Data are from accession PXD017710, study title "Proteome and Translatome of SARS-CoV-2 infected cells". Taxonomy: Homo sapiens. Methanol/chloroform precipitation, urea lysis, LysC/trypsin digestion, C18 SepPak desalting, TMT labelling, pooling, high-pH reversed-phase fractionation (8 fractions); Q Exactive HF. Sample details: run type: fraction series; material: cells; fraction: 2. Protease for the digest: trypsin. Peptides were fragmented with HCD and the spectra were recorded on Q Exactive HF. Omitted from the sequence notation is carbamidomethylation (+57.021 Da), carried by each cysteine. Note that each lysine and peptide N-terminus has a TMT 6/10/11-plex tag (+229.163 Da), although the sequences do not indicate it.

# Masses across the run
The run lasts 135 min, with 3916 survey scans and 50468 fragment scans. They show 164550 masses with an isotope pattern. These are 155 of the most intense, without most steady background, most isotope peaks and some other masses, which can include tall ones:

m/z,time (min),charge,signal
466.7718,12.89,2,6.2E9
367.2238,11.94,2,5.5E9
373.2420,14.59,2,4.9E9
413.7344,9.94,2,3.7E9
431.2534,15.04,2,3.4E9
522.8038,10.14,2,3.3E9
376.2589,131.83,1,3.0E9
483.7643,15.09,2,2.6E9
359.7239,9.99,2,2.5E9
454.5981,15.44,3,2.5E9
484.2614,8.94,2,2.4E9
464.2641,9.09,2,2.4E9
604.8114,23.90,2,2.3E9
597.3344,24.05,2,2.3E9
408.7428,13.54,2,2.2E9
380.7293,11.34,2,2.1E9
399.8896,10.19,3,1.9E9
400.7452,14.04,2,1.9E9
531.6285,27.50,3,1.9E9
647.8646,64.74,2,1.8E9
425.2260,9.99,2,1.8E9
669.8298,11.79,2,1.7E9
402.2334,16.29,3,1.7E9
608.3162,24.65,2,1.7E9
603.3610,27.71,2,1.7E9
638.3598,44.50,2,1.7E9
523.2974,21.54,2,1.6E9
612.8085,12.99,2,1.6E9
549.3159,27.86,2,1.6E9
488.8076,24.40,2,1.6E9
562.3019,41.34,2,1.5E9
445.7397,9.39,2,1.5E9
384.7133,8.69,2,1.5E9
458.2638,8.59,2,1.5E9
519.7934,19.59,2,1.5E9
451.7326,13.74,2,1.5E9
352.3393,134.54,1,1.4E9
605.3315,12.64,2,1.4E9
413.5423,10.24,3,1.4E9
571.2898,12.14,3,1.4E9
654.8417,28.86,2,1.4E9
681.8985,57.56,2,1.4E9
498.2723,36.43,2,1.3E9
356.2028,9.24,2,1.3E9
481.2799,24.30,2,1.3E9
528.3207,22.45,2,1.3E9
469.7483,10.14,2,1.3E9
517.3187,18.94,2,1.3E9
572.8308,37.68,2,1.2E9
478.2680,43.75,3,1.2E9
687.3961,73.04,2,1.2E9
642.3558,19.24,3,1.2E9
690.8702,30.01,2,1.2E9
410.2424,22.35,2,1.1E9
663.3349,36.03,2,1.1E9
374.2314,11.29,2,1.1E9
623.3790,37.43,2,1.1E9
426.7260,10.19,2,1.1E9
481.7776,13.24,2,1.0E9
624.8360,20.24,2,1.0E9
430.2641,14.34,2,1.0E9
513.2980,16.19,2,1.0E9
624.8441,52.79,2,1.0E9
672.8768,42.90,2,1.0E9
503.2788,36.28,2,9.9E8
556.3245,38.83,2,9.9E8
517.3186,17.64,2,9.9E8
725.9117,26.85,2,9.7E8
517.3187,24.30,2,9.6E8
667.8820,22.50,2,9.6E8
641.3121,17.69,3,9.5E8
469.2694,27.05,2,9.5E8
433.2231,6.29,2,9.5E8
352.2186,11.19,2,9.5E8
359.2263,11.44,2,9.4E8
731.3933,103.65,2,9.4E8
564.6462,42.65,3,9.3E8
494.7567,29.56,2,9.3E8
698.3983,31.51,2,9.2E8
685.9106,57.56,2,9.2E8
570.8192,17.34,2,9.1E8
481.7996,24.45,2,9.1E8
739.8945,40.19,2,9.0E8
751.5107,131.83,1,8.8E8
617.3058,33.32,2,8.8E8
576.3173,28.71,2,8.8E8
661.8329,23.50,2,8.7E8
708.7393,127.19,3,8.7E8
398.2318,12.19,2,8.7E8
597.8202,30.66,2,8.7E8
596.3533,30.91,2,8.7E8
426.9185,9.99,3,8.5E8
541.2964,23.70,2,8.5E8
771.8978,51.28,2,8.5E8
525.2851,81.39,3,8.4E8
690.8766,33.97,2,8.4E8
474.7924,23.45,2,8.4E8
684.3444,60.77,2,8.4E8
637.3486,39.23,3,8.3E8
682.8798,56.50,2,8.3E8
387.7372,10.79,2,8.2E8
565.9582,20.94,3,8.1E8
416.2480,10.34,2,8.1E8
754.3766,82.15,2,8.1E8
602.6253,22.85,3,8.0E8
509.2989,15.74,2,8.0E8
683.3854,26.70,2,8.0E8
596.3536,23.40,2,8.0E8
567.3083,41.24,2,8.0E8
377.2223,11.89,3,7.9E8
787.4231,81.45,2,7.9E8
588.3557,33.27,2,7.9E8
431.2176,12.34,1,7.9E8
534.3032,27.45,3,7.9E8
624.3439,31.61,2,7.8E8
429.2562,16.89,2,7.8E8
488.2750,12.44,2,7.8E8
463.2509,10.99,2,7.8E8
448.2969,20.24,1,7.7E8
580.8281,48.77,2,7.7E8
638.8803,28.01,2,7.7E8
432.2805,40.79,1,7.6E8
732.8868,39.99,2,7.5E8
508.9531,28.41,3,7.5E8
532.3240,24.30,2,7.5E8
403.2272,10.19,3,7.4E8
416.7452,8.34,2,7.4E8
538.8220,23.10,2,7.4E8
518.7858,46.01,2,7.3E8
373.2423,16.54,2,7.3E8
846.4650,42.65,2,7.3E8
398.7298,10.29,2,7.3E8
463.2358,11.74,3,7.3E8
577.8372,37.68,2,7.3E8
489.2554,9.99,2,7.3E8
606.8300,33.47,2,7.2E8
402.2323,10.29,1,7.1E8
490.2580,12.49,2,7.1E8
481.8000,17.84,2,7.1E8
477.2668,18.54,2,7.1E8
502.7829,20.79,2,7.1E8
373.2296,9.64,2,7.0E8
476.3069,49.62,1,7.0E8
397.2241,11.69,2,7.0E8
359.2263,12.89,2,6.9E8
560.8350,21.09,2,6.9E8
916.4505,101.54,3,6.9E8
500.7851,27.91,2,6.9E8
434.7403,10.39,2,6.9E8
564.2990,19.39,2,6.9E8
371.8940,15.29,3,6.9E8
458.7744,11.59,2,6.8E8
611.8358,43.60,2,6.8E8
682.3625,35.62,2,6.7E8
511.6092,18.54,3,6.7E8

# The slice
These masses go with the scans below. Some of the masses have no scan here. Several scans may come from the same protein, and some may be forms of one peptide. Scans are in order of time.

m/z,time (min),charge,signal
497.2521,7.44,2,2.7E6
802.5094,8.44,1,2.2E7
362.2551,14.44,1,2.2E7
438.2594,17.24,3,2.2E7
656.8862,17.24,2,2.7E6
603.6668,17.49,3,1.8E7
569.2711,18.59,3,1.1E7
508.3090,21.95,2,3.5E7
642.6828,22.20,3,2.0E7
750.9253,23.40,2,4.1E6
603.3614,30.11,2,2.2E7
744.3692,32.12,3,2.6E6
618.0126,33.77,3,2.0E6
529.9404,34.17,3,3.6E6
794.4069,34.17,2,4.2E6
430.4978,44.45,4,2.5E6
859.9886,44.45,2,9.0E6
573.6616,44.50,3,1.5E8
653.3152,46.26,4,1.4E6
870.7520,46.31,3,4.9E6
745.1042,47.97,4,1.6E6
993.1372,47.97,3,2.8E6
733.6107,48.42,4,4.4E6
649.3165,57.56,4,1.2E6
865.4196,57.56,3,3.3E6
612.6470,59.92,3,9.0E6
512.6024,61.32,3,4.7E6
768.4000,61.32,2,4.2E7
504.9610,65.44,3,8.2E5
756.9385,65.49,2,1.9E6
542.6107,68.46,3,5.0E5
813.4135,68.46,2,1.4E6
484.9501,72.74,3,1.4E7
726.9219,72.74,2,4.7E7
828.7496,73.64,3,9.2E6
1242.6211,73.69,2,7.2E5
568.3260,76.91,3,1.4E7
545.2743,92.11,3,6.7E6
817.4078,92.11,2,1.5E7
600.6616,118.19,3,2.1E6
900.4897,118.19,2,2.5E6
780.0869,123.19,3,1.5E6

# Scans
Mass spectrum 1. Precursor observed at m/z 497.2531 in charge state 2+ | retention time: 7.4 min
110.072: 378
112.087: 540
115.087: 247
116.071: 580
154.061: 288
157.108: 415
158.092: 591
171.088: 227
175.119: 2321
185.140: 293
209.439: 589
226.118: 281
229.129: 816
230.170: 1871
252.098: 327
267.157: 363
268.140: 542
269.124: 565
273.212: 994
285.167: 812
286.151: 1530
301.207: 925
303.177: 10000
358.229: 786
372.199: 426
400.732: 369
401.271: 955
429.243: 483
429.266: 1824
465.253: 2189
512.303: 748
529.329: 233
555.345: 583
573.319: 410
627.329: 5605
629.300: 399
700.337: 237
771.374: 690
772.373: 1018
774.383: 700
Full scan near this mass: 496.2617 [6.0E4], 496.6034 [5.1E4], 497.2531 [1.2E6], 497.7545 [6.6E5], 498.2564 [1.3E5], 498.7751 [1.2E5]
Assignment: AGAM[Oxidation]DQR, 99%
Source protein: Uncharacterized protein KIAA1671 (KIAA1671, Q9BY89)
Assignments:
imm. R-NH3	112.087
y1-H2O	157.108
y1-NH3	158.092
y1	175.119
intact tag	230.170
a1	273.212
y2-H2O	285.167
y2-NH3	286.151
b1	301.207
y2	303.177
b2	358.229
a3	401.271
b3	429.266
precursor-CH4SO(2+)	465.253
b4-CH4SO	512.303
b5-CH4SO	627.329
y6-CH4SO	629.300

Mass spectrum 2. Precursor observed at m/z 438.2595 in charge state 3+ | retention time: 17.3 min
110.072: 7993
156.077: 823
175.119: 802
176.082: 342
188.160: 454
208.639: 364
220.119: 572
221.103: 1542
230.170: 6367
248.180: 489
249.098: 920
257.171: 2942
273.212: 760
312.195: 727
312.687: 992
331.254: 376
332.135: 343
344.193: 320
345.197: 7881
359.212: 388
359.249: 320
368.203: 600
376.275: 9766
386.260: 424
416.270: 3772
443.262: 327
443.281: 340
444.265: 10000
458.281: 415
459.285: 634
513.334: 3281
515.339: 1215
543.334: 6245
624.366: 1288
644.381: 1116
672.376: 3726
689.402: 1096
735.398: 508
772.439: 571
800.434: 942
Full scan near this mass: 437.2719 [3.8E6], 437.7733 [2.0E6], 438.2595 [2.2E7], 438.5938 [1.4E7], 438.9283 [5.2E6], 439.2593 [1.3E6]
Assignment: DVVEQHK, 99%
Source protein: Tripartite motif-containing protein 2 (TRIM2, Q9C040) (or a close relative)
Assignments:
imm. H	110.072
intact tag	230.170
y2(2+)	257.171
y3-NH3(2+)	312.687
b1	345.197
y1-NH3	359.249
y1	376.275
a2	416.270
b2	444.265
y2	513.334
a3	515.339
b3	543.334
y3-NH3	624.366
a4	644.381
b4	672.376
a5	772.439
b5	800.434

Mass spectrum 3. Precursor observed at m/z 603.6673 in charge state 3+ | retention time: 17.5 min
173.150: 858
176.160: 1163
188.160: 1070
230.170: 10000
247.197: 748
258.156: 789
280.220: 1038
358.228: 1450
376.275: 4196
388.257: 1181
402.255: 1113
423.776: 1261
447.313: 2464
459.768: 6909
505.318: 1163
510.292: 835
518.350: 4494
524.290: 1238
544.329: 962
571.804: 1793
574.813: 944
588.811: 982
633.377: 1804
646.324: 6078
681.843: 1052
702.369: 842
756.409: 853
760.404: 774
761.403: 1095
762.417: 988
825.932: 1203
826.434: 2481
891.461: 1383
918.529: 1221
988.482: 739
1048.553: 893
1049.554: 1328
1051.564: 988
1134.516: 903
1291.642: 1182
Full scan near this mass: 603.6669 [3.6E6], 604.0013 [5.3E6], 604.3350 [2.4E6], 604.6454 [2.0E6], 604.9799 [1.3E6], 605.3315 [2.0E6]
Assignment: KSEDEEDAAK, 99%
Source protein: RNA 3'-terminal phosphate cyclase (RTCA, O00442)
Assignments:
intact tag	230.170
y1	376.275
b3(2+)	402.255
y2	447.313
b4(2+)	459.768
y3	518.350
b5(2+)	524.290
b6(2+)	588.811
y4	633.377
b7(2+)	646.324
b8(2+)	681.843
y5	762.417
y6	891.461
b4	918.529
y7-H2O	988.482
b7	1291.642

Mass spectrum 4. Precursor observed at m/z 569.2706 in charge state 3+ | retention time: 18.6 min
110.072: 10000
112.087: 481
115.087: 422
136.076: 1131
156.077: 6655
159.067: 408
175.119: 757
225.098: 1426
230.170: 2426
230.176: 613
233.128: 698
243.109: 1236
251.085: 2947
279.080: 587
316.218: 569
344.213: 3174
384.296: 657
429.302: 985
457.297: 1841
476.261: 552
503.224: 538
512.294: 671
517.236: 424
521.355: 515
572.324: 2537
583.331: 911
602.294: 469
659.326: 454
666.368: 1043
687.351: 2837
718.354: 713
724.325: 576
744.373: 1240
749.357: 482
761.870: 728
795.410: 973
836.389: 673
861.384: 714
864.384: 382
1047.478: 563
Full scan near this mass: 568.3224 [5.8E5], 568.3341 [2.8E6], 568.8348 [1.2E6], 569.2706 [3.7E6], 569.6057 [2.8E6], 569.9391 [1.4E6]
Assignment: no reliable match

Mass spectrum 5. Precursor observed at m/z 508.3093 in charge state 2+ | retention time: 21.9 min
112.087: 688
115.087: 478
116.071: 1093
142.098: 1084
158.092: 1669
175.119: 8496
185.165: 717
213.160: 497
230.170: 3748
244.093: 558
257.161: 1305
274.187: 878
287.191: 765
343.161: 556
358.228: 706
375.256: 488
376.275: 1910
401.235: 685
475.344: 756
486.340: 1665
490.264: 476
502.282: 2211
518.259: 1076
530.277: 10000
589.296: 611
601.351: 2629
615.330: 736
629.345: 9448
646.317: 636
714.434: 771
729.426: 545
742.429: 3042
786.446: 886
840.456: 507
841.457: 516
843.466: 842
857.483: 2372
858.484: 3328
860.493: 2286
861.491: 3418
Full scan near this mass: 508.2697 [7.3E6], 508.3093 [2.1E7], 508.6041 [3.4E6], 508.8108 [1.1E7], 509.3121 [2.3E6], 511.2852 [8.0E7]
Assignment: GGGEVIVR, 99%
Source protein: RNA 3'-terminal phosphate cyclase (RTCA, O00442)
Assignments:
imm. R-NH3	112.087
y1-NH3	158.092
y1	175.119
int. VI-CO	185.165
int. VI	213.160
intact tag	230.170
int. GGE	244.093
y2-NH3	257.161
y2	274.187
b1	287.191
int. GGEV	343.161
b3	401.235
y4	486.340
a4	502.282
b4	530.277
a5	601.351
b5	629.345
a6	714.434
y7	729.426
b6	742.429

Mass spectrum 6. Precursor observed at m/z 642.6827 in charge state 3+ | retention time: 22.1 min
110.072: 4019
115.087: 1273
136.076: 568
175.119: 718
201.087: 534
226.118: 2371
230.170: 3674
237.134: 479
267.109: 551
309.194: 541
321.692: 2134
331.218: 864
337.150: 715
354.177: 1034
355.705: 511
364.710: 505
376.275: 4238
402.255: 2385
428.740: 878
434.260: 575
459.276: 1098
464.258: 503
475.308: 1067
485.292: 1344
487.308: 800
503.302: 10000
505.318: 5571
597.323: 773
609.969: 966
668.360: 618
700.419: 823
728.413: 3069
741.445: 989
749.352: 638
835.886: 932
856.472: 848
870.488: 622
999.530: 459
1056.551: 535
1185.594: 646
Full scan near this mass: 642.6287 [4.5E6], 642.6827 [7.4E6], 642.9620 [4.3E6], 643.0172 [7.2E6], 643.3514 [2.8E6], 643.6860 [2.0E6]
Assignment: TATPQQAQ[Deamidated]EVHEK, 99%
Source protein: Triosephosphate isomerase (TPI1, P60174)
Assignments:
imm. H	110.072
int. AQ[Deamidated]	201.087
int. PQ	226.118
intact tag	230.170
int. VH	237.134
int. HE	267.109
y3(2+)	321.692
b1	331.218
int. PQQ	354.177
y1	376.275
b2	402.255
a3	475.308
b3-H2O	485.292
y2-H2O	487.308
b3	503.302
y2	505.318
a5	700.419
b5	728.413
y4	741.445
b6	856.472
y5	870.488
y6	999.530
b8	1056.551
b9	1185.594

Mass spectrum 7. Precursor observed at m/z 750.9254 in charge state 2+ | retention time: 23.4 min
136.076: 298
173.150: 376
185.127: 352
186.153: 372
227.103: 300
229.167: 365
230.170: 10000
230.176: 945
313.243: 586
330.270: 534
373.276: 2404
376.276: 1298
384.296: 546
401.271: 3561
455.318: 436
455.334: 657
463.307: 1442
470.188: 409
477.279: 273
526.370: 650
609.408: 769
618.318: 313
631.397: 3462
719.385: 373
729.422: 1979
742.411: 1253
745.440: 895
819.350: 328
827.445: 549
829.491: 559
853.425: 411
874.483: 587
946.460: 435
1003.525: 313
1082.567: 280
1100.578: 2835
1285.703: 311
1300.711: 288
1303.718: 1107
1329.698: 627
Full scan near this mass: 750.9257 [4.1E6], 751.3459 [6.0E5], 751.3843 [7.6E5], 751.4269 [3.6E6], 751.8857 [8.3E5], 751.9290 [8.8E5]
Assignment: unassigned

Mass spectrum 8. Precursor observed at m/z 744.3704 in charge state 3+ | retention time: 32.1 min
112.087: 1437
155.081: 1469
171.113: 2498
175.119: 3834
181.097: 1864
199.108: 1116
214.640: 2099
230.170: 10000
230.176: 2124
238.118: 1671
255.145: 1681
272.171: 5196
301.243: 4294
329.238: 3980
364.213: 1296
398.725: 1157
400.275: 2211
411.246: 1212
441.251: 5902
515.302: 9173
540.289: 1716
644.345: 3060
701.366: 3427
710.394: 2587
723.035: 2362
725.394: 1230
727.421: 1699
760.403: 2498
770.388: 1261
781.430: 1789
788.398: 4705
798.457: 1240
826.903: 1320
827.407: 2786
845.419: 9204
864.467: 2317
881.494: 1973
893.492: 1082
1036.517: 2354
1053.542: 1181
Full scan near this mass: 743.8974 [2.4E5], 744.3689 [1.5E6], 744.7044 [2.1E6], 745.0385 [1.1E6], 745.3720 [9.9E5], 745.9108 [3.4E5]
Assignment: VADEGSGPTAGDM[Oxidation]AGLERPR, 99%
Source protein: Uncharacterized protein KIAA1671 (KIAA1671, Q9BY89)
Assignments:
imm. R-NH3	112.087
int. GP	155.081
int. GL	171.113
y1	175.119
int. PT-H2O	181.097
int. PT	199.108
y3(2+)	214.640
intact tag	230.170
y2-NH3	255.145
y2	272.171
a1	301.243
b1	329.238
y6(2+)	364.213
b2	400.275
y3-NH3	411.246
b3	515.302
y4-NH3	540.289
b4	644.345
b5	701.366
y6-NH3	710.394
precursor-CH4SO(3+)	723.035
y6	727.421
a6	760.403
b6-H2O	770.388
y7-NH3	781.430
b6	788.398
y7	798.457
b7-H2O	827.407
b7	845.419
y8-CH4SO	881.494
y10-CH4SO	1053.542

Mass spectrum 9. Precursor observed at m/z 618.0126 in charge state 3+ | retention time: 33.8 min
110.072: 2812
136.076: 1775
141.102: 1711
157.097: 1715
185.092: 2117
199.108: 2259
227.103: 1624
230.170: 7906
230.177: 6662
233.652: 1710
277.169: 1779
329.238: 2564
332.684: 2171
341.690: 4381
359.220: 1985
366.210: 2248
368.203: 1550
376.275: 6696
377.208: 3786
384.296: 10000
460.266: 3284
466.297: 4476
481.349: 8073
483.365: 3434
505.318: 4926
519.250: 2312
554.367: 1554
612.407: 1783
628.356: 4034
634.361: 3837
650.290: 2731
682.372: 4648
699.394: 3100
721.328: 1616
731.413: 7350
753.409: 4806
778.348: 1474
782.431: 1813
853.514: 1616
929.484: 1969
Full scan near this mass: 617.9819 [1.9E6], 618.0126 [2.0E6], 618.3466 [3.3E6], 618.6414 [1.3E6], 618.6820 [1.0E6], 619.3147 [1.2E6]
Assignment: VHSEAISPAPEEK, 99%
Source protein: Uncharacterized protein KIAA1671 (KIAA1671, Q9BY89)
Assignments:
imm. H	110.072
int. SP-CO	157.097
int. SP	185.092
int. PE-CO	199.108
int. PE	227.103
intact tag	230.170
b2(2+)	233.652
b3(2+)	277.169
b1	329.238
b4-H2O(2+)	332.684
b4(2+)	341.690
y4(2+)	366.210
b5-H2O(2+)	368.203
y1	376.275
b5(2+)	377.208
b2	466.297
y2	505.318
y3	634.361
b4	682.372
y4	731.413
b5	753.409

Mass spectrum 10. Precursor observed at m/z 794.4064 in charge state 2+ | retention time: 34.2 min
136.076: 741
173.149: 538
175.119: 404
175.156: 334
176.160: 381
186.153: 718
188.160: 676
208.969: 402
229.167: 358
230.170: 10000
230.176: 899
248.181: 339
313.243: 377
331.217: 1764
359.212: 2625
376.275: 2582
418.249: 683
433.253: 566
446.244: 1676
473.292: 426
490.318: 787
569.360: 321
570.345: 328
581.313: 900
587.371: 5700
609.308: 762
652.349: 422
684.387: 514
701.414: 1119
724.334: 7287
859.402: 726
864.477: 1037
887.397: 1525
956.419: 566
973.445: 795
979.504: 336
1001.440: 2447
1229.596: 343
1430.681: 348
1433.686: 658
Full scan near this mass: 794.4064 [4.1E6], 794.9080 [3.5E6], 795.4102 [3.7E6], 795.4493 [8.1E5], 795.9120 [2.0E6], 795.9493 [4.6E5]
Assignment: ESYDYNPNK, 99%
Source protein: Polycomb protein EED (EED, O75530)
Assignments:
imm. Y	136.076
intact tag	230.170
a1	331.217
b1	359.212
y1	376.275
a2	418.249
b2	446.244
y2-NH3	473.292
y2	490.318
y3-H2O	569.360
y3-NH3	570.345
a3	581.313
y3	587.371
b3	609.308
y4-NH3	684.387
y4	701.414
b4	724.334
a5	859.402
y5	864.477
b5	887.397
a6	973.445
y6	979.504
b6	1001.440
y8	1229.596

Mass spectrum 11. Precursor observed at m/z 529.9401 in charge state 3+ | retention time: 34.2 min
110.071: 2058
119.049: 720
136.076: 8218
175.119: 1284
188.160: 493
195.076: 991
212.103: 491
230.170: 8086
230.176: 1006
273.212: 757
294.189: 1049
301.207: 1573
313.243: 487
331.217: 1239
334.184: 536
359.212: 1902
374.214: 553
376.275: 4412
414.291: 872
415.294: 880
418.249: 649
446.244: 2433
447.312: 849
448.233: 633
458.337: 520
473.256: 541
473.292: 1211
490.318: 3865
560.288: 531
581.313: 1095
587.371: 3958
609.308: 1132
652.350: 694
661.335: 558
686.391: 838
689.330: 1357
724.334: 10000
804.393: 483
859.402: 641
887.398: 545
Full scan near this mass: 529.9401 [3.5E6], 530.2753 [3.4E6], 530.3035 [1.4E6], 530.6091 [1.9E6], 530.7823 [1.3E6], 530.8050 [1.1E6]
Same neutral mass as scan 10, at another charge and at about the same time. Recurring here: scan 10's b1, b2, b3, b4, b5, y1, y2 and y3.
Assignment: ESYDYNPNK, 99%
Source protein: Polycomb protein EED (EED, O75530)
Assignments:
imm. Y	136.076
int. NP	212.103
intact tag	230.170
y3(2+)	294.189
a1	331.217
b1	359.212
y1	376.275
a2	418.249
b2	446.244
y2-NH3	473.292
y2	490.318
a3	581.313
y3	587.371
b3	609.308
b4	724.334
a5	859.402
b5	887.398

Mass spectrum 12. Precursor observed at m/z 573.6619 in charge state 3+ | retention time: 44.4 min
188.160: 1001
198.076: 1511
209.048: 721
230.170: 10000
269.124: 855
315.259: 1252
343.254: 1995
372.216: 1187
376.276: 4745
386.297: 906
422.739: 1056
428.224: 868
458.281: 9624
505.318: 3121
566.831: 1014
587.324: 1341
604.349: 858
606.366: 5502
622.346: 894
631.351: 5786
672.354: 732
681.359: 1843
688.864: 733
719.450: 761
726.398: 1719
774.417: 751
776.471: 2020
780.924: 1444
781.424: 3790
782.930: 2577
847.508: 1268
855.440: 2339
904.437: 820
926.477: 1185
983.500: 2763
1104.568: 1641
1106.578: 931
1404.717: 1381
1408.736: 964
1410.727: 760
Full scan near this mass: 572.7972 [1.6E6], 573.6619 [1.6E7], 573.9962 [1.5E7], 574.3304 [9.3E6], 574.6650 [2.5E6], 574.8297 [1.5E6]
Assignment: LDEREAGITEK, 99%
Source protein: Triosephosphate isomerase (TPI1, P60174)
Assignments:
intact tag	230.170
a1	315.259
b1	343.254
b4(2+)	372.216
y1	376.276
b5-NH3(2+)	428.224
b2	458.281
y2	505.318
y8(2+)	566.831
b3	587.324
y3	606.366
y9-H2O(2+)	622.346
y9(2+)	631.351
b10(2+)	672.354
y10(2+)	688.864
y4	719.450
b4-NH3	726.398
y5	776.471
y6	847.508
b5-NH3	855.440
b6-NH3	926.477
b7-NH3	983.500

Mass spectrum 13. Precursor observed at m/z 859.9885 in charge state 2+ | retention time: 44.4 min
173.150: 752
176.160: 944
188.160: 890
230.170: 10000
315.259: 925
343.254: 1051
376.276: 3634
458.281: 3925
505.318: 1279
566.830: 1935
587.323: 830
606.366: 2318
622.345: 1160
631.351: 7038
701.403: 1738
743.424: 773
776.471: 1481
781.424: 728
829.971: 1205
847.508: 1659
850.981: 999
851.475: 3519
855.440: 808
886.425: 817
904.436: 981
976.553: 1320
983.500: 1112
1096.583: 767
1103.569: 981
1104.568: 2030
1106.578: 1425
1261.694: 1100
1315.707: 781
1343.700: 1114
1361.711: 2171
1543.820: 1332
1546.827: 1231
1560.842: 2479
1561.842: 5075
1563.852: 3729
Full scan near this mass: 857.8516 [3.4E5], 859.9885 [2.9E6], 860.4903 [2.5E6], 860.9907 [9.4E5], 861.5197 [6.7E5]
The same neutral mass as scan 12, at another charge and at about the same time. Shared peaks include that scan's b3, y1, y2, y3, y5, y6, y8(2+) and y9(2+).
Assignment: LDEREAGITEK, 99%
Source protein: Triosephosphate isomerase (TPI1, P60174)
Assignments:
intact tag	230.170
a1	315.259
b1	343.254
y1	376.276
b2	458.281
y2	505.318
y8(2+)	566.830
b3	587.323
y3	606.366
y9-H2O(2+)	622.345
y9(2+)	631.351
b4	743.424
y5	776.471
y6	847.508
precursor-H2O(2+)	850.981
precursor-NH3(2+)	851.475
b5-NH3	855.440
y7	976.553
b7-NH3	983.500
b8-NH3	1096.583
y9	1261.694
a10	1315.707
b10	1343.700

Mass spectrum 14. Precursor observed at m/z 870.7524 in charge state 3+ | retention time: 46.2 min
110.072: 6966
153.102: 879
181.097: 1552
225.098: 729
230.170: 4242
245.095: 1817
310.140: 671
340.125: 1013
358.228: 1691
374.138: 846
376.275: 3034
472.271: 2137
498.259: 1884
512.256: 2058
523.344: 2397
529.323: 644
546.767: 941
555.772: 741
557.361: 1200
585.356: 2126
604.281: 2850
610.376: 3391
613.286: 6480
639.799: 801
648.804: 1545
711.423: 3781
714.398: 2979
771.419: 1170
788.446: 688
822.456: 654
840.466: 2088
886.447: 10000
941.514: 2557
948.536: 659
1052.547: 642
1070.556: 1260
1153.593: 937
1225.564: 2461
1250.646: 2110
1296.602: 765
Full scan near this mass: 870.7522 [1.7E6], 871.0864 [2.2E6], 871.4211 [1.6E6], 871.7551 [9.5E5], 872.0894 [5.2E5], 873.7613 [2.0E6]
Assignment: QNLEGDHSDAPM[Oxidation]ETETSFK, 99%
Source protein: Heat shock 70 kDa protein 4L (HSPA4L, O95757)
Assignments:
imm. H	110.072
int. HS	225.098
intact tag	230.170
int. PM[Oxidation]	245.095
int. DHS	340.125
b1	358.228
int. PM[Oxidation]E	374.138
y1	376.275
b2	472.271
b7(2+)	512.256
y2	523.344
b8-H2O(2+)	546.767
b8(2+)	555.772
a3	557.361
b3	585.356
b9-H2O(2+)	604.281
y3	610.376
b9(2+)	613.286
b10-H2O(2+)	639.799
b10(2+)	648.804
y4	711.423
b4	714.398
b5	771.419
y5-H2O	822.456
y5	840.466
b6	886.447
y6	941.514
y7-H2O	1052.547
y7	1070.556
y8-CH4SO	1153.593
b9	1225.564
y9-CH4SO	1250.646
b10	1296.602

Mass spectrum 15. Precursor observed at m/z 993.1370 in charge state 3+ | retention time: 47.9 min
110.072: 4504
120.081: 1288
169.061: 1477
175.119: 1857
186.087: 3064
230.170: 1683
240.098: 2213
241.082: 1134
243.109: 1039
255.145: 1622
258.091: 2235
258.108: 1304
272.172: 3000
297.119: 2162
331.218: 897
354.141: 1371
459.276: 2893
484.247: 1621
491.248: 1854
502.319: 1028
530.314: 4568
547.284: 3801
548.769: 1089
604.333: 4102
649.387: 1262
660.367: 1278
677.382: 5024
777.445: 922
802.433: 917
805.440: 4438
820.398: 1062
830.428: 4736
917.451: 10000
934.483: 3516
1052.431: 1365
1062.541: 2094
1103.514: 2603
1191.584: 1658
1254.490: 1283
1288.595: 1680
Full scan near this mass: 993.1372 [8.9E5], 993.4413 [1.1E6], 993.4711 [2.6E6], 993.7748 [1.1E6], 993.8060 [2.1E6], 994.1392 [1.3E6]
Assignment: TQAFQEQEQGQGQGQGEPCISSTPR, 99%
Source protein: Protein phosphatase Slingshot homolog 3 (SSH3, Q8TE77)
Assignments:
imm. F	120.081
y1	175.119
int. QG	186.087
intact tag	230.170
int. QE-H2O	240.098
int. GQG	243.109
y2-NH3	255.145
int. PC	258.091
int. QE	258.108
y2	272.172
b1	331.218
b2	459.276
a3	502.319
b3	530.314
y5	547.284
a4	649.387
y6	660.367
b4	677.382
a5	777.445
b5	805.440
y7	820.398
y8	917.451
b6	934.483
b7	1062.541
y10	1103.514
b8	1191.584
y12	1288.595

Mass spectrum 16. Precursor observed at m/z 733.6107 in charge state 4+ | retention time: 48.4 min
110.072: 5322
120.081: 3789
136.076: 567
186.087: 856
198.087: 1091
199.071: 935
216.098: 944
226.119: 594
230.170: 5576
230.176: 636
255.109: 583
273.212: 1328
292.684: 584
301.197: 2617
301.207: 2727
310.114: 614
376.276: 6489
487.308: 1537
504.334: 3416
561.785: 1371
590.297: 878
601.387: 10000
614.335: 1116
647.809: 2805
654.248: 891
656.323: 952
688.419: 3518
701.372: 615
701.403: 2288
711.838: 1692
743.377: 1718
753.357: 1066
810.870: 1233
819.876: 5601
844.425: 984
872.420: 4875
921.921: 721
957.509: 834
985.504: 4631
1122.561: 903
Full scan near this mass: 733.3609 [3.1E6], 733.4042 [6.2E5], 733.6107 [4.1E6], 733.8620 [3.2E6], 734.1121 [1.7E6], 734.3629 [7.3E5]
Assignment: APSEEELHGDQTDFGQGSQSPQK as its M+1 isotope, 99%
Source protein: Protein phosphatase Slingshot homolog 3 (SSH3, Q8TE77)
Assignments:
imm. H	110.072
imm. F	120.081
int. GQ	186.087
int. SQ-H2O	198.087
int. SQ	216.098
int. PQ	226.119
intact tag	230.170
a1	273.212
y3-NH3(2+)	292.684
y3(2+)	301.197
b1	301.207
int. HGD	310.114
y1	376.276
y2-NH3	487.308
y2	504.334
b8(2+)	561.785
b9(2+)	590.297
y3	601.387
b4	614.335
b10(2+)	647.809
y4	688.419
b11(2+)	711.838
b5	743.377
b12-H2O(2+)	753.357
b13-H2O(2+)	810.870
b13(2+)	819.876
a6	844.425
b6	872.420
b15(2+)	921.921
a7	957.509
b7	985.504
b8	1122.561

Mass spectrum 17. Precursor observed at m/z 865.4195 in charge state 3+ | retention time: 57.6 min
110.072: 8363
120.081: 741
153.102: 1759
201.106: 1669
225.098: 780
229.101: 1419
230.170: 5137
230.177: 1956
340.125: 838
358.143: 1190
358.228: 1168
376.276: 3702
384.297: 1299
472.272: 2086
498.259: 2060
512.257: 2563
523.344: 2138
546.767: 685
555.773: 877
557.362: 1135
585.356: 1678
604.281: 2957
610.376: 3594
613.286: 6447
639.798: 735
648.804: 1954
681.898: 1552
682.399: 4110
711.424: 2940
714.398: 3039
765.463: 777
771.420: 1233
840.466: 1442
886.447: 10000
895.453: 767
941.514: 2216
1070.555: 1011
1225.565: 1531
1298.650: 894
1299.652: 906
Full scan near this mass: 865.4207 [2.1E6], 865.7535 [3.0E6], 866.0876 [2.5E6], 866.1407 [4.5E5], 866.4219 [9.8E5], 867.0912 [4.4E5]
Compared with scan 14, this peptide measures about 16.00 Da lighter. Shared peaks include scan 14's b10(2+), y1, y2, y3, y4, y5, y6 and y7.
Assignment: QNLEGDHSDAPMETETSFK, 99%
Source protein: Heat shock 70 kDa protein 4L (HSPA4L, O95757)
Assignments:
imm. H	110.072
imm. F	120.081
int. PM-CO	201.106
int. HS	225.098
int. PM	229.101
intact tag	230.170
int. DHS	340.125
int. PME	358.143
b1	358.228
y1	376.276
b2	472.272
b7(2+)	512.257
y2	523.344
b8-H2O(2+)	546.767
b8(2+)	555.773
a3	557.362
b3	585.356
b9-H2O(2+)	604.281
y3	610.376
b9(2+)	613.286
b10-H2O(2+)	639.798
b10(2+)	648.804
y4	711.424
b4	714.398
b5	771.420
y5	840.466
b6	886.447
y6	941.514
y7	1070.555
b9	1225.565
y9	1298.650
y9 isotope	1299.652

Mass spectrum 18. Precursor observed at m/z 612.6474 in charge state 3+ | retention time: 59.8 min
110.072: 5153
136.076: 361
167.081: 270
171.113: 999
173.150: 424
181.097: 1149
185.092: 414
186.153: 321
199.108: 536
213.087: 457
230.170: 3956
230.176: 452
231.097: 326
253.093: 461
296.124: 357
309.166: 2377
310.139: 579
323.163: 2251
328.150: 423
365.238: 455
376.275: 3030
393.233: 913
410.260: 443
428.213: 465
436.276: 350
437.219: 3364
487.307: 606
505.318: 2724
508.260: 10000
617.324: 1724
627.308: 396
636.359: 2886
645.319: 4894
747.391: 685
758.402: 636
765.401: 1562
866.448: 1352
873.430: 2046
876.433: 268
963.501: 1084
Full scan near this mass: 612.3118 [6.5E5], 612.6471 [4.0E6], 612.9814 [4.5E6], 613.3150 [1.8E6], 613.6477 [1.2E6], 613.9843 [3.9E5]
Assignment: YDHLDPTEMEK, 99%
Source protein: Heat shock 70 kDa protein 4L (HSPA4L, O95757)
Assignments:
imm. H	110.072
imm. Y	136.076
int. PT-CO	171.113
int. PT-H2O	181.097
int. DP-CO	185.092
int. PT	199.108
int. DP	213.087
intact tag	230.170
int. TE	231.097
int. DH	253.093
int. PTE-H2O	310.139
b3(2+)	323.163
int. PTE	328.150
a1	365.238
y1	376.275
b1	393.233
b5-H2O(2+)	428.213
b5(2+)	437.219
y2-H2O	487.307
y2	505.318
b2	508.260
a3	617.324
b3-H2O	627.308
y3	636.359
b3	645.319
y4-H2O	747.391
b4	758.402
y4	765.401
y5	866.448
b5	873.430
y6	963.501

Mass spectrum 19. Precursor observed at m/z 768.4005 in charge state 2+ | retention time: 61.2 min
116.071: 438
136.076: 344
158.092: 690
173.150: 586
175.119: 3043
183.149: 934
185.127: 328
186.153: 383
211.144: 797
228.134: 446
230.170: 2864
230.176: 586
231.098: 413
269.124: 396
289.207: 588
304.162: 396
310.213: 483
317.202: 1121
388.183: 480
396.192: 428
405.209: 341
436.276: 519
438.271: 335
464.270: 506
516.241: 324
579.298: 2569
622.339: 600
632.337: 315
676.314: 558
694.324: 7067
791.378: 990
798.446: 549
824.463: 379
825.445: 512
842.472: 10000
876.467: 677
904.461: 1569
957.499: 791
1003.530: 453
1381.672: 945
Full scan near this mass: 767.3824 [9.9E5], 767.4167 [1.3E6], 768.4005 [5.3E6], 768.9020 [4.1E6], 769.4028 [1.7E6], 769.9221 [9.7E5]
Assignment: SFDDPIVQTER, 99%
Source protein: Heat shock 70 kDa protein 4L (HSPA4L, O95757)
Assignments:
y1-NH3	158.092
y1	175.119
int. PI-CO	183.149
int. PI	211.144
int. VQ	228.134
intact tag	230.170
int. TE	231.098
a1	289.207
y2	304.162
int. PIV	310.213
b1	317.202
y3-NH3	388.183
y3	405.209
a2	436.276
int. PIVQ	438.271
b2	464.270
y4-NH3	516.241
b3	579.298
y5	632.337
b4-H2O	676.314
b4	694.324
b5	791.378
y7-H2O	824.463
y7-NH3	825.445
y7	842.472
a6	876.467
b6	904.461
y8	957.499
b7	1003.530

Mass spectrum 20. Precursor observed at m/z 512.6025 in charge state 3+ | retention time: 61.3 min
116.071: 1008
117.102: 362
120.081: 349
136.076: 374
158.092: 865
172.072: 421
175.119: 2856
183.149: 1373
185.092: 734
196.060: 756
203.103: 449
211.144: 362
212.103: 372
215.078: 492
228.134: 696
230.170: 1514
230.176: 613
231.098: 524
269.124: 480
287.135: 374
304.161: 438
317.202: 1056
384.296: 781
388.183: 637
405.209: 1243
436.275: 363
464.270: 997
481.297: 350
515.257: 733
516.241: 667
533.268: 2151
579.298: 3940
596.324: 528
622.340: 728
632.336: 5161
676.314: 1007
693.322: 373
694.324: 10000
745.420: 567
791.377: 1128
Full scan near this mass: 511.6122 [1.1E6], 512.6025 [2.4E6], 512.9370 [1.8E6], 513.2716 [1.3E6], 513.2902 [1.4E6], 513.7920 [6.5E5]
Same neutral mass as scan 19, at another charge and at about the same time. Recurring here: that scan's b2, b3, b4, b5, y1, y2, y3 and y5.
Assignment: SFDDPIVQTER, 99%
Source protein: Heat shock 70 kDa protein 4L (HSPA4L, O95757)
Assignments:
imm. F	120.081
y1-NH3	158.092
y1	175.119
int. PI-CO	183.149
int. TE-CO	203.103
int. PI	211.144
int. VQ	228.134
intact tag	230.170
int. TE	231.098
y2-NH3	287.135
y2	304.161
b1	317.202
y3-NH3	388.183
y3	405.209
a2	436.275
b2	464.270
y4-H2O	515.257
y4-NH3	516.241
y4	533.268
b3	579.298
y5	632.336
b4-H2O	676.314
b4	694.324
y6	745.420
b5	791.377

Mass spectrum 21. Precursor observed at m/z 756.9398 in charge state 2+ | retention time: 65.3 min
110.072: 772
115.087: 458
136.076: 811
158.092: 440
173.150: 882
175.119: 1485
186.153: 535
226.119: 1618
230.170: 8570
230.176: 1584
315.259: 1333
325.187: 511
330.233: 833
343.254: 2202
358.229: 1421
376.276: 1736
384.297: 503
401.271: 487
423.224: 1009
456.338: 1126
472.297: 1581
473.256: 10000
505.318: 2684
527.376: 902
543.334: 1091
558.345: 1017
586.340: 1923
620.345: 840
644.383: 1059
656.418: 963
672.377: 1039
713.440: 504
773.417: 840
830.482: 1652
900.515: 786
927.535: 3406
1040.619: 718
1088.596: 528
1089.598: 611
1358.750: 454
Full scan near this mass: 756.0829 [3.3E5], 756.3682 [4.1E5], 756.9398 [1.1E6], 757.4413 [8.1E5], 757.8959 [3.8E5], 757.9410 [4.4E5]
Assignment: QDLPPLDEK, 99%
Source protein: Heat shock 70 kDa protein 4L (HSPA4L, O95757)
Assignments:
intact tag	230.170
a1	330.233
b1	358.229
y1	376.276
int. DLPP	423.224
b2	473.256
y2	505.318
a3	558.345
b3	586.340
y3	620.345
y5	830.482
y6	927.535
y7	1040.619

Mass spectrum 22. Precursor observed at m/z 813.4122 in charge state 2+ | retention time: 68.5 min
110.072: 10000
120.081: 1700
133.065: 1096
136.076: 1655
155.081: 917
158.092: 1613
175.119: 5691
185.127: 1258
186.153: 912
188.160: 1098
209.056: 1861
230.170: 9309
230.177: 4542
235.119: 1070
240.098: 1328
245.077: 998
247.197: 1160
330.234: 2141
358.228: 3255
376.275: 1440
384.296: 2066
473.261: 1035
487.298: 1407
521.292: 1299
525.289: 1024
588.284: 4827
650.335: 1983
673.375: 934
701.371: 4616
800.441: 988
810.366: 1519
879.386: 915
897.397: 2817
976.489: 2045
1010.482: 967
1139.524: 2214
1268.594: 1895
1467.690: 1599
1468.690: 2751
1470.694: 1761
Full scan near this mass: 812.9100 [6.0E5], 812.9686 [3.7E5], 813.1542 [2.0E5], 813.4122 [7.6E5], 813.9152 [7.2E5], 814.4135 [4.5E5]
Assignment: QYECSLEQALR, 99%
Source protein: Protein phosphatase Slingshot homolog 3 (SSH3, Q8TE77)
Assignments:
imm. Y	136.076
y1-NH3	158.092
y1	175.119
intact tag	230.170
a1	330.234
b1	358.228
y4	487.298
b2	521.292
b3	650.335
b4	810.366
b5-H2O	879.386
b5	897.397
y8	976.489
b6	1010.482
b7	1139.524
y10	1268.594

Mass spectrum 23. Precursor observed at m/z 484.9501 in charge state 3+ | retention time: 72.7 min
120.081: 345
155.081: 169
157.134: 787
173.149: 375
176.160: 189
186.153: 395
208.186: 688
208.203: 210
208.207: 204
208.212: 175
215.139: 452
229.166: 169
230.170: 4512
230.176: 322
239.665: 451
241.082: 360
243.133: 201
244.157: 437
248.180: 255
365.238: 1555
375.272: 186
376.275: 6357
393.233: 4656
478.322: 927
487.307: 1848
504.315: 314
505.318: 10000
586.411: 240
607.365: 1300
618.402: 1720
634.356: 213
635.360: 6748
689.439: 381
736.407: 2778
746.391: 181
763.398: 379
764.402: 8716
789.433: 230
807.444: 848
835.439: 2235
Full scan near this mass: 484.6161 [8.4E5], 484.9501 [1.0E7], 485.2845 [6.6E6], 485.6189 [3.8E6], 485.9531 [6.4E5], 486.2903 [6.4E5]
Assignment: YIEEAIEK, 99%
Source protein: Glutamine synthetase (GLUL, P15104)
Assignments:
int. IE-CO	215.139
intact tag	230.170
int. IE	243.133
y2-H2O(2+)	244.157
a1	365.238
y1	376.275
b1	393.233
a2	478.322
y2-H2O	487.307
y2	505.318
a3	607.365
y3	618.402
b3	635.360
y4	689.439
a4	736.407
b4-H2O	746.391
b4	764.402
a5	807.444
b5	835.439

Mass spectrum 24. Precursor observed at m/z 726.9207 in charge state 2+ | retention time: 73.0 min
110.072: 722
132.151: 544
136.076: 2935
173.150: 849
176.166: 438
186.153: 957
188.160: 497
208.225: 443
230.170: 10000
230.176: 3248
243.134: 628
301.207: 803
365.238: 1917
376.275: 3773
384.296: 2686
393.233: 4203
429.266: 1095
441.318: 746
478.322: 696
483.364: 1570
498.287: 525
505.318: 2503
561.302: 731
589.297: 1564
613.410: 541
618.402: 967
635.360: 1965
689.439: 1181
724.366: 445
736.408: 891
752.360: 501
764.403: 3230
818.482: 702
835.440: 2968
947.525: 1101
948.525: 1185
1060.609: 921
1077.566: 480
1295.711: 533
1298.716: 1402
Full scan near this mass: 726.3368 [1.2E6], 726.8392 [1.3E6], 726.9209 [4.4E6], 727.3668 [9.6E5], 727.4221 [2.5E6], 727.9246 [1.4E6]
The same neutral mass as scan 23, at another charge and at about the same time. The peaks in common include that scan's b1, b3, b4, b5, y1, y2, y3 and y4.
Assignment: YIEEAIEK, 99%
Source protein: Glutamine synthetase (GLUL, P15104)
Assignments:
imm. Y	136.076
intact tag	230.170
int. IE	243.134
a1	365.238
y1	376.275
b1	393.233
a2	478.322
y2	505.318
y3	618.402
b3	635.360
y4	689.439
a4	736.408
b4	764.403
y5	818.482
b5	835.440
y6	947.525
b6	948.525
y7	1060.609
b7	1077.566

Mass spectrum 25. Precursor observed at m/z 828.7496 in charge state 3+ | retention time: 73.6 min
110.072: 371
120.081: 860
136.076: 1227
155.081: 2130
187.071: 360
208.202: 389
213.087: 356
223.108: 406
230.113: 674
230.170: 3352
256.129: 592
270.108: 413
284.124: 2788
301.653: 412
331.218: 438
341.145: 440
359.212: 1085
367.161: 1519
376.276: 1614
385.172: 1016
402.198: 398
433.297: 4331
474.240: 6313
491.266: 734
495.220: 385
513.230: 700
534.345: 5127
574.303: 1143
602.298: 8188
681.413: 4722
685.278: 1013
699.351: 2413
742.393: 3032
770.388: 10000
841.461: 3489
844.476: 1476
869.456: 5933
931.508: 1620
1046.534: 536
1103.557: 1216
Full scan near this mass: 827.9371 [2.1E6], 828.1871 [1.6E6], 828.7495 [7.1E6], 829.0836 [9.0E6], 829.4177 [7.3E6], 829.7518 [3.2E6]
Assignment: EDQPAVPGETQGDSYFTGK, 99%
Source protein: WD repeat-containing protein 3 (WDR3, Q9UNX4)
Assignments:
imm. F	120.081
imm. Y	136.076
int. PG	155.081
int. GE	187.071
int. TQ	230.113
intact tag	230.170
int. PGE	284.124
a1	331.218
int. DQP	341.145
b1	359.212
y1	376.276
int. PGET	385.172
y2	433.297
b2	474.240
int. PGETQ	513.230
y3	534.345
a3	574.303
b3	602.298
y4	681.413
b4	699.351
a5	742.393
b5	770.388
a6	841.461
y5	844.476
b6	869.456
y6	931.508
y7	1046.534
y8	1103.557

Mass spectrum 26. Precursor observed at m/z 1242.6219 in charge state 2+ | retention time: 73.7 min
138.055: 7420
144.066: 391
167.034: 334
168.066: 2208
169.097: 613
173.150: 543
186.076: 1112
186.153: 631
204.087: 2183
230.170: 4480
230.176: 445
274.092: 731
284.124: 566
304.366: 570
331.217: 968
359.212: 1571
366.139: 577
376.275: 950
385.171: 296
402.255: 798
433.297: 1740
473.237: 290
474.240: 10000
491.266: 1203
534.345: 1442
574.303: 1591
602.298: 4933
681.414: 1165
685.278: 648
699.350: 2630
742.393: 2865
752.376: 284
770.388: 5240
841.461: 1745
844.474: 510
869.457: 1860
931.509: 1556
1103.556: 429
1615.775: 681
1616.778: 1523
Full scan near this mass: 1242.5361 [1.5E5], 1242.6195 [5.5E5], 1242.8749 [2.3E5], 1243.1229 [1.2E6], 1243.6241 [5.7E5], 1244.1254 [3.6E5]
Same neutral mass as scan 25, at another charge and at about the same time. Shared peaks include that scan's b6, y1, y2, y3, y4, y5, y6 and y8.
Assignment: EDQPAVPGETQGDSYFTGK, 99%
Source protein: WD repeat-containing protein 3 (WDR3, Q9UNX4)
Assignments:
int. PA	169.097
intact tag	230.170
int. PGE	284.124
a1	331.217
b1	359.212
y1	376.275
int. PGET	385.171
y2	433.297
b2	474.240
y3	534.345
a3	574.303
b3	602.298
y4	681.414
b4	699.350
a5	742.393
b5-H2O	752.376
b5	770.388
a6	841.461
y5	844.474
b6	869.457
y6	931.509
y8	1103.556
y13	1615.775

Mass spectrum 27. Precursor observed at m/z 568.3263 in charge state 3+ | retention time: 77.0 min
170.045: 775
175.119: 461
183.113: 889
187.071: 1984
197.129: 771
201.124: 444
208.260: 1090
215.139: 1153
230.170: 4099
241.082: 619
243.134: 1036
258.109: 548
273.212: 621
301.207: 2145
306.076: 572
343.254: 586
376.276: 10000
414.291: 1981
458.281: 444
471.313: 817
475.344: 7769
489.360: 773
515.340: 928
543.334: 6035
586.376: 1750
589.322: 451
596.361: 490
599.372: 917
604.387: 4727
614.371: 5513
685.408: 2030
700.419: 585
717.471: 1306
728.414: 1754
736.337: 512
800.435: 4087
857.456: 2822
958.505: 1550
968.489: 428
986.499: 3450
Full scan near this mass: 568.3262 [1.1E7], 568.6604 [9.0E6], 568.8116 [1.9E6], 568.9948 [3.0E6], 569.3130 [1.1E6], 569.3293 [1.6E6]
Assignment: QLQEEELEVK, 65%; QLQEELEEVK, 10%; none of these, 25%
Assignments under the best match:
int. EL-CO	215.139
intact tag	230.170
int. EL	243.134
int. QE	258.109
y1	376.276
b2	471.313
y2	475.344
y3-H2O	586.376
b3	599.372
y3	604.387
a4	700.419
y4	717.471
b4	728.414
b5	857.456
a6	958.505
b6-H2O	968.489
b6	986.499

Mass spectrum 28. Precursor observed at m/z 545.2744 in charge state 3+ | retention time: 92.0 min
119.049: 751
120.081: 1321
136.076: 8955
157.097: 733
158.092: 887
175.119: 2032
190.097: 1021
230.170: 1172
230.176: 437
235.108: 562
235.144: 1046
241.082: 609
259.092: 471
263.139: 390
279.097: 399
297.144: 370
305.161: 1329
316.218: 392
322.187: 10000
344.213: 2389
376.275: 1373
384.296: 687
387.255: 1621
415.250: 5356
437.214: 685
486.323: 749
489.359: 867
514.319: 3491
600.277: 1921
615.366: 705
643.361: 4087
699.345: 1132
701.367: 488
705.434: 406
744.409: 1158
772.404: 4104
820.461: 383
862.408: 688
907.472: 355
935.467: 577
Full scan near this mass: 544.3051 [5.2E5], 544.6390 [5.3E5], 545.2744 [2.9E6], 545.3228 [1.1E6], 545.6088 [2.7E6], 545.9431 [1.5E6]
Assignment: NAVEEYVYDFR, 99%
Source protein: Heat shock 70 kDa protein 4L (HSPA4L, O95757)
Assignments:
imm. F	120.081
imm. Y	136.076
y1-NH3	158.092
y1	175.119
intact tag	230.170
int. YV-CO	235.144
int. EE-H2O	241.082
int. EE	259.092
int. YV	263.139
int. YD	279.097
y2-NH3	305.161
a1	316.218
y2	322.187
b1	344.213
a2	387.255
b2	415.250
y3	437.214
a3	486.323
b3	514.319
y4	600.277
a4	615.366
b4	643.361
y5	699.345
a5	744.409
b5	772.404
y6	862.408
a6	907.472
b6	935.467

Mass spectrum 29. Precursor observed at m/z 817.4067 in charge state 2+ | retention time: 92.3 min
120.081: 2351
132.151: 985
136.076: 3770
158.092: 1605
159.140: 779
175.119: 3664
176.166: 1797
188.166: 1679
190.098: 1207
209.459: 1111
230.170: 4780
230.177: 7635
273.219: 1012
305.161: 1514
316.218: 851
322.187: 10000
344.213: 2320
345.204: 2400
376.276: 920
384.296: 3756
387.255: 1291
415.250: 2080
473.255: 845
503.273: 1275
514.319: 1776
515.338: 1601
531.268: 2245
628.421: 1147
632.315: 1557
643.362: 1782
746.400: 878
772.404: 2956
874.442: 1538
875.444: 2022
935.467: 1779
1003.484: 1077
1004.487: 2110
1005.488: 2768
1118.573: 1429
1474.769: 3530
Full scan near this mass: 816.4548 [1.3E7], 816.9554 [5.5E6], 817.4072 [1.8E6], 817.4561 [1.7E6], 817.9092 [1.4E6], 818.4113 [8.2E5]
Same neutral mass as scan 28, in a different charge state and at about the same time. Shared peaks include scan 28's b1, b2, b3, b4, b5, b6, y1 and y2.
Assignment: NAVEEYVYDFR, 99%
Source protein: Heat shock 70 kDa protein 4L (HSPA4L, O95757)
Assignments:
imm. F	120.081
imm. Y	136.076
y1-NH3	158.092
y1	175.119
intact tag	230.170
y2-NH3	305.161
a1	316.218
y2	322.187
b1	344.213
a2	387.255
b2	415.250
b3	514.319
b4	643.362
b5	772.404
b6	935.467

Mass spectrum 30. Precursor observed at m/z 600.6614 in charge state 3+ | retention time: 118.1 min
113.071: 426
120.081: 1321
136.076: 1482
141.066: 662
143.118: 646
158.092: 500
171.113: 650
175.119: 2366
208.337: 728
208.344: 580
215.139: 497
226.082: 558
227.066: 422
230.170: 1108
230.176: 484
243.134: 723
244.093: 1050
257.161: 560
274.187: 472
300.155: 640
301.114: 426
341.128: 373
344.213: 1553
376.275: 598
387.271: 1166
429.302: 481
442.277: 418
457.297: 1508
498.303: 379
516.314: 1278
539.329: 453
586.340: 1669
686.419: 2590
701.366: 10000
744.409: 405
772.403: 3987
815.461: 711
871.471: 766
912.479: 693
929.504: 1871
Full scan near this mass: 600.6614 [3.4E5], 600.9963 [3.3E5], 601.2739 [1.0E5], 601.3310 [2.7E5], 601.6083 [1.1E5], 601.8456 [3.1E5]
Assignment: NLEDAVNEGLEIVR, 99%
Source protein: Guanylyl cyclase C (GUCY2C, P25092)
Assignments:
int. AV-CO	143.118
y1-NH3	158.092
int. AV	171.113
y1	175.119
int. LE-CO	215.139
int. NE-H2O	226.082
intact tag	230.170
int. LE	243.134
int. NE	244.093
y2-NH3	257.161
y2	274.187
int. EGL	300.155
int. NEG	301.114
b1	344.213
y3	387.271
a2	429.302
b2	457.297
y4-H2O	498.303
y4	516.314
b3	586.340
y6	686.419
b4	701.366
a5	744.409
b5	772.403
y7	815.461
b6	871.471
y8-NH3	912.479
y8	929.504

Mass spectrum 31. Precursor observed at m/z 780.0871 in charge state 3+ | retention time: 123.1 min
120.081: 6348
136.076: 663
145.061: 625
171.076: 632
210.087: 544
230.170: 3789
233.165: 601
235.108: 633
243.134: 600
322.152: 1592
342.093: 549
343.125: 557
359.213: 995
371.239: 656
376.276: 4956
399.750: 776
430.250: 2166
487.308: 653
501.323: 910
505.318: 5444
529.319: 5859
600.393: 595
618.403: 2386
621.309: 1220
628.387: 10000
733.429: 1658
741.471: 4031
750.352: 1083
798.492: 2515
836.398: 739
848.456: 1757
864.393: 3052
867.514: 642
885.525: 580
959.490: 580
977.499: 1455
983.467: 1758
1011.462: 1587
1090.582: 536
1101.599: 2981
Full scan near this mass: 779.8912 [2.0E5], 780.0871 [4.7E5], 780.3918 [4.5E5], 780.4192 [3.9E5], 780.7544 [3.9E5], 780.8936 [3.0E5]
Assignment: EAVVLGSTDFLEDDIEK, 99%
Source protein: Deubiquitinase DESI2 (DESI2, Q9BSY9)
Assignments:
imm. F	120.081
int. GS	145.061
intact tag	230.170
int. LE	243.134
b1	359.213
y1	376.276
b2	430.250
y2-H2O	487.308
a3	501.323
y2	505.318
b3	529.319
y3-H2O	600.393
y3	618.403
b4	628.387
y4	733.429
b5	741.471
b6	798.492
y5	848.456
b7-H2O	867.514
b7	885.525
y6-H2O	959.490
y6	977.499
y7	1090.582
b9	1101.599

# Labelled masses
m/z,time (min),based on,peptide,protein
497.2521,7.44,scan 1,AGAM[Oxidation]DQR,KIAA1671
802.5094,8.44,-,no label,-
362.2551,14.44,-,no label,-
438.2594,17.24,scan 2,DVVEQHK,TRIM2 (or a close relative)
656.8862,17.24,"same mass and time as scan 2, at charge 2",DVVEQHK,TRIM2 (or a close relative)
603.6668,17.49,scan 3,KSEDEEDAAK,RTCA
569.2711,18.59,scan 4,no label,-
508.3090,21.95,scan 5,GGGEVIVR,RTCA
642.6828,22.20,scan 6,TATPQQAQ[Deamidated]EVHEK,TPI1
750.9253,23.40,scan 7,no label,-
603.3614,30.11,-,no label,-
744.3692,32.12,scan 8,VADEGSGPTAGDM[Oxidation]AGLERPR,KIAA1671
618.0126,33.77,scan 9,VHSEAISPAPEEK,KIAA1671
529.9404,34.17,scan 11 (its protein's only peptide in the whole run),ESYDYNPNK,EED (rests on one peptide)
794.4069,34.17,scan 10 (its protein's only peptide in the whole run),ESYDYNPNK,EED (rests on one peptide)
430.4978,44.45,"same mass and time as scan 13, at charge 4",LDEREAGITEK,TPI1
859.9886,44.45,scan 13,LDEREAGITEK,TPI1
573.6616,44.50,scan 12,LDEREAGITEK,TPI1
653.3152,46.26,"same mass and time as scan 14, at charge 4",QNLEGDHSDAPM[Oxidation]ETETSFK,HSPA4L
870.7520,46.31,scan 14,QNLEGDHSDAPM[Oxidation]ETETSFK,HSPA4L
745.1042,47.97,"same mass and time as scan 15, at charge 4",TQAFQEQEQGQGQGQGEPCISSTPR,SSH3
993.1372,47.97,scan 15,TQAFQEQEQGQGQGQGEPCISSTPR,SSH3
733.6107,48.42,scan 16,APSEEELHGDQTDFGQGSQSPQK as its M+1 isotope,SSH3
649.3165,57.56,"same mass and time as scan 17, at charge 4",QNLEGDHSDAPMETETSFK,HSPA4L
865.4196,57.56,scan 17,QNLEGDHSDAPMETETSFK,HSPA4L
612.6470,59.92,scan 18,YDHLDPTEMEK,HSPA4L
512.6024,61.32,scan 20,SFDDPIVQTER,HSPA4L
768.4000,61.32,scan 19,SFDDPIVQTER,HSPA4L
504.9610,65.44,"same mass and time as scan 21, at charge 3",QDLPPLDEK,HSPA4L
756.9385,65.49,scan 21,QDLPPLDEK,HSPA4L
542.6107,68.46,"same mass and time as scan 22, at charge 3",QYECSLEQALR,SSH3
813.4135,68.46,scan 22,QYECSLEQALR,SSH3
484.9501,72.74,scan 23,YIEEAIEK,GLUL
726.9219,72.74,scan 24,YIEEAIEK,GLUL
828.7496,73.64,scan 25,EDQPAVPGETQGDSYFTGK,WDR3
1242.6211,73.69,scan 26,EDQPAVPGETQGDSYFTGK,WDR3
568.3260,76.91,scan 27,QLQEEELEVK (uncertain),-
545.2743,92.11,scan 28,NAVEEYVYDFR,HSPA4L
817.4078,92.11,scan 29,NAVEEYVYDFR,HSPA4L
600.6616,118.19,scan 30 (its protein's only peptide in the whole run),NLEDAVNEGLEIVR,GUCY2C (rests on one peptide)
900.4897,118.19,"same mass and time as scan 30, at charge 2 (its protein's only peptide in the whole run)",NLEDAVNEGLEIVR,GUCY2C (rests on one peptide)
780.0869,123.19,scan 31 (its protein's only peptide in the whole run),EAVVLGSTDFLEDDIEK,DESI2 (rests on one peptide)

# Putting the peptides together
- Scans 1, 8 and 9: 3 peptides of Uncharacterized protein KIAA1671 (KIAA1671, Q9BY89). These scans cover residues 301-320, 743-755 and 937-943 of its 1806 residues.
- Scans 3 and 5: 2 peptides of RNA 3'-terminal phosphate cyclase (RTCA, O00442). These scans cover residues 164-171 and 340-349 of its 366 residues.
- Scans 6, 12 and 13: 2 peptides of Triosephosphate isomerase (TPI1, P60174). These scans cover residues 132-142 and 176-188 of its 249 residues.
- Scans 14, 17, 18, 19, 20, 21, 28 and 29: 5 peptides of Heat shock 70 kDa protein 4L (HSPA4L, O95757). These scans cover residues 74-84, 186-194, 501-519, 622-632 and 726-736 of its 839 residues.
- Scans 15, 16 and 22: 3 peptides of Protein phosphatase Slingshot homolog 3 (SSH3, Q8TE77). These scans cover residues 68-90, 431-441 and 616-640 of its 659 residues.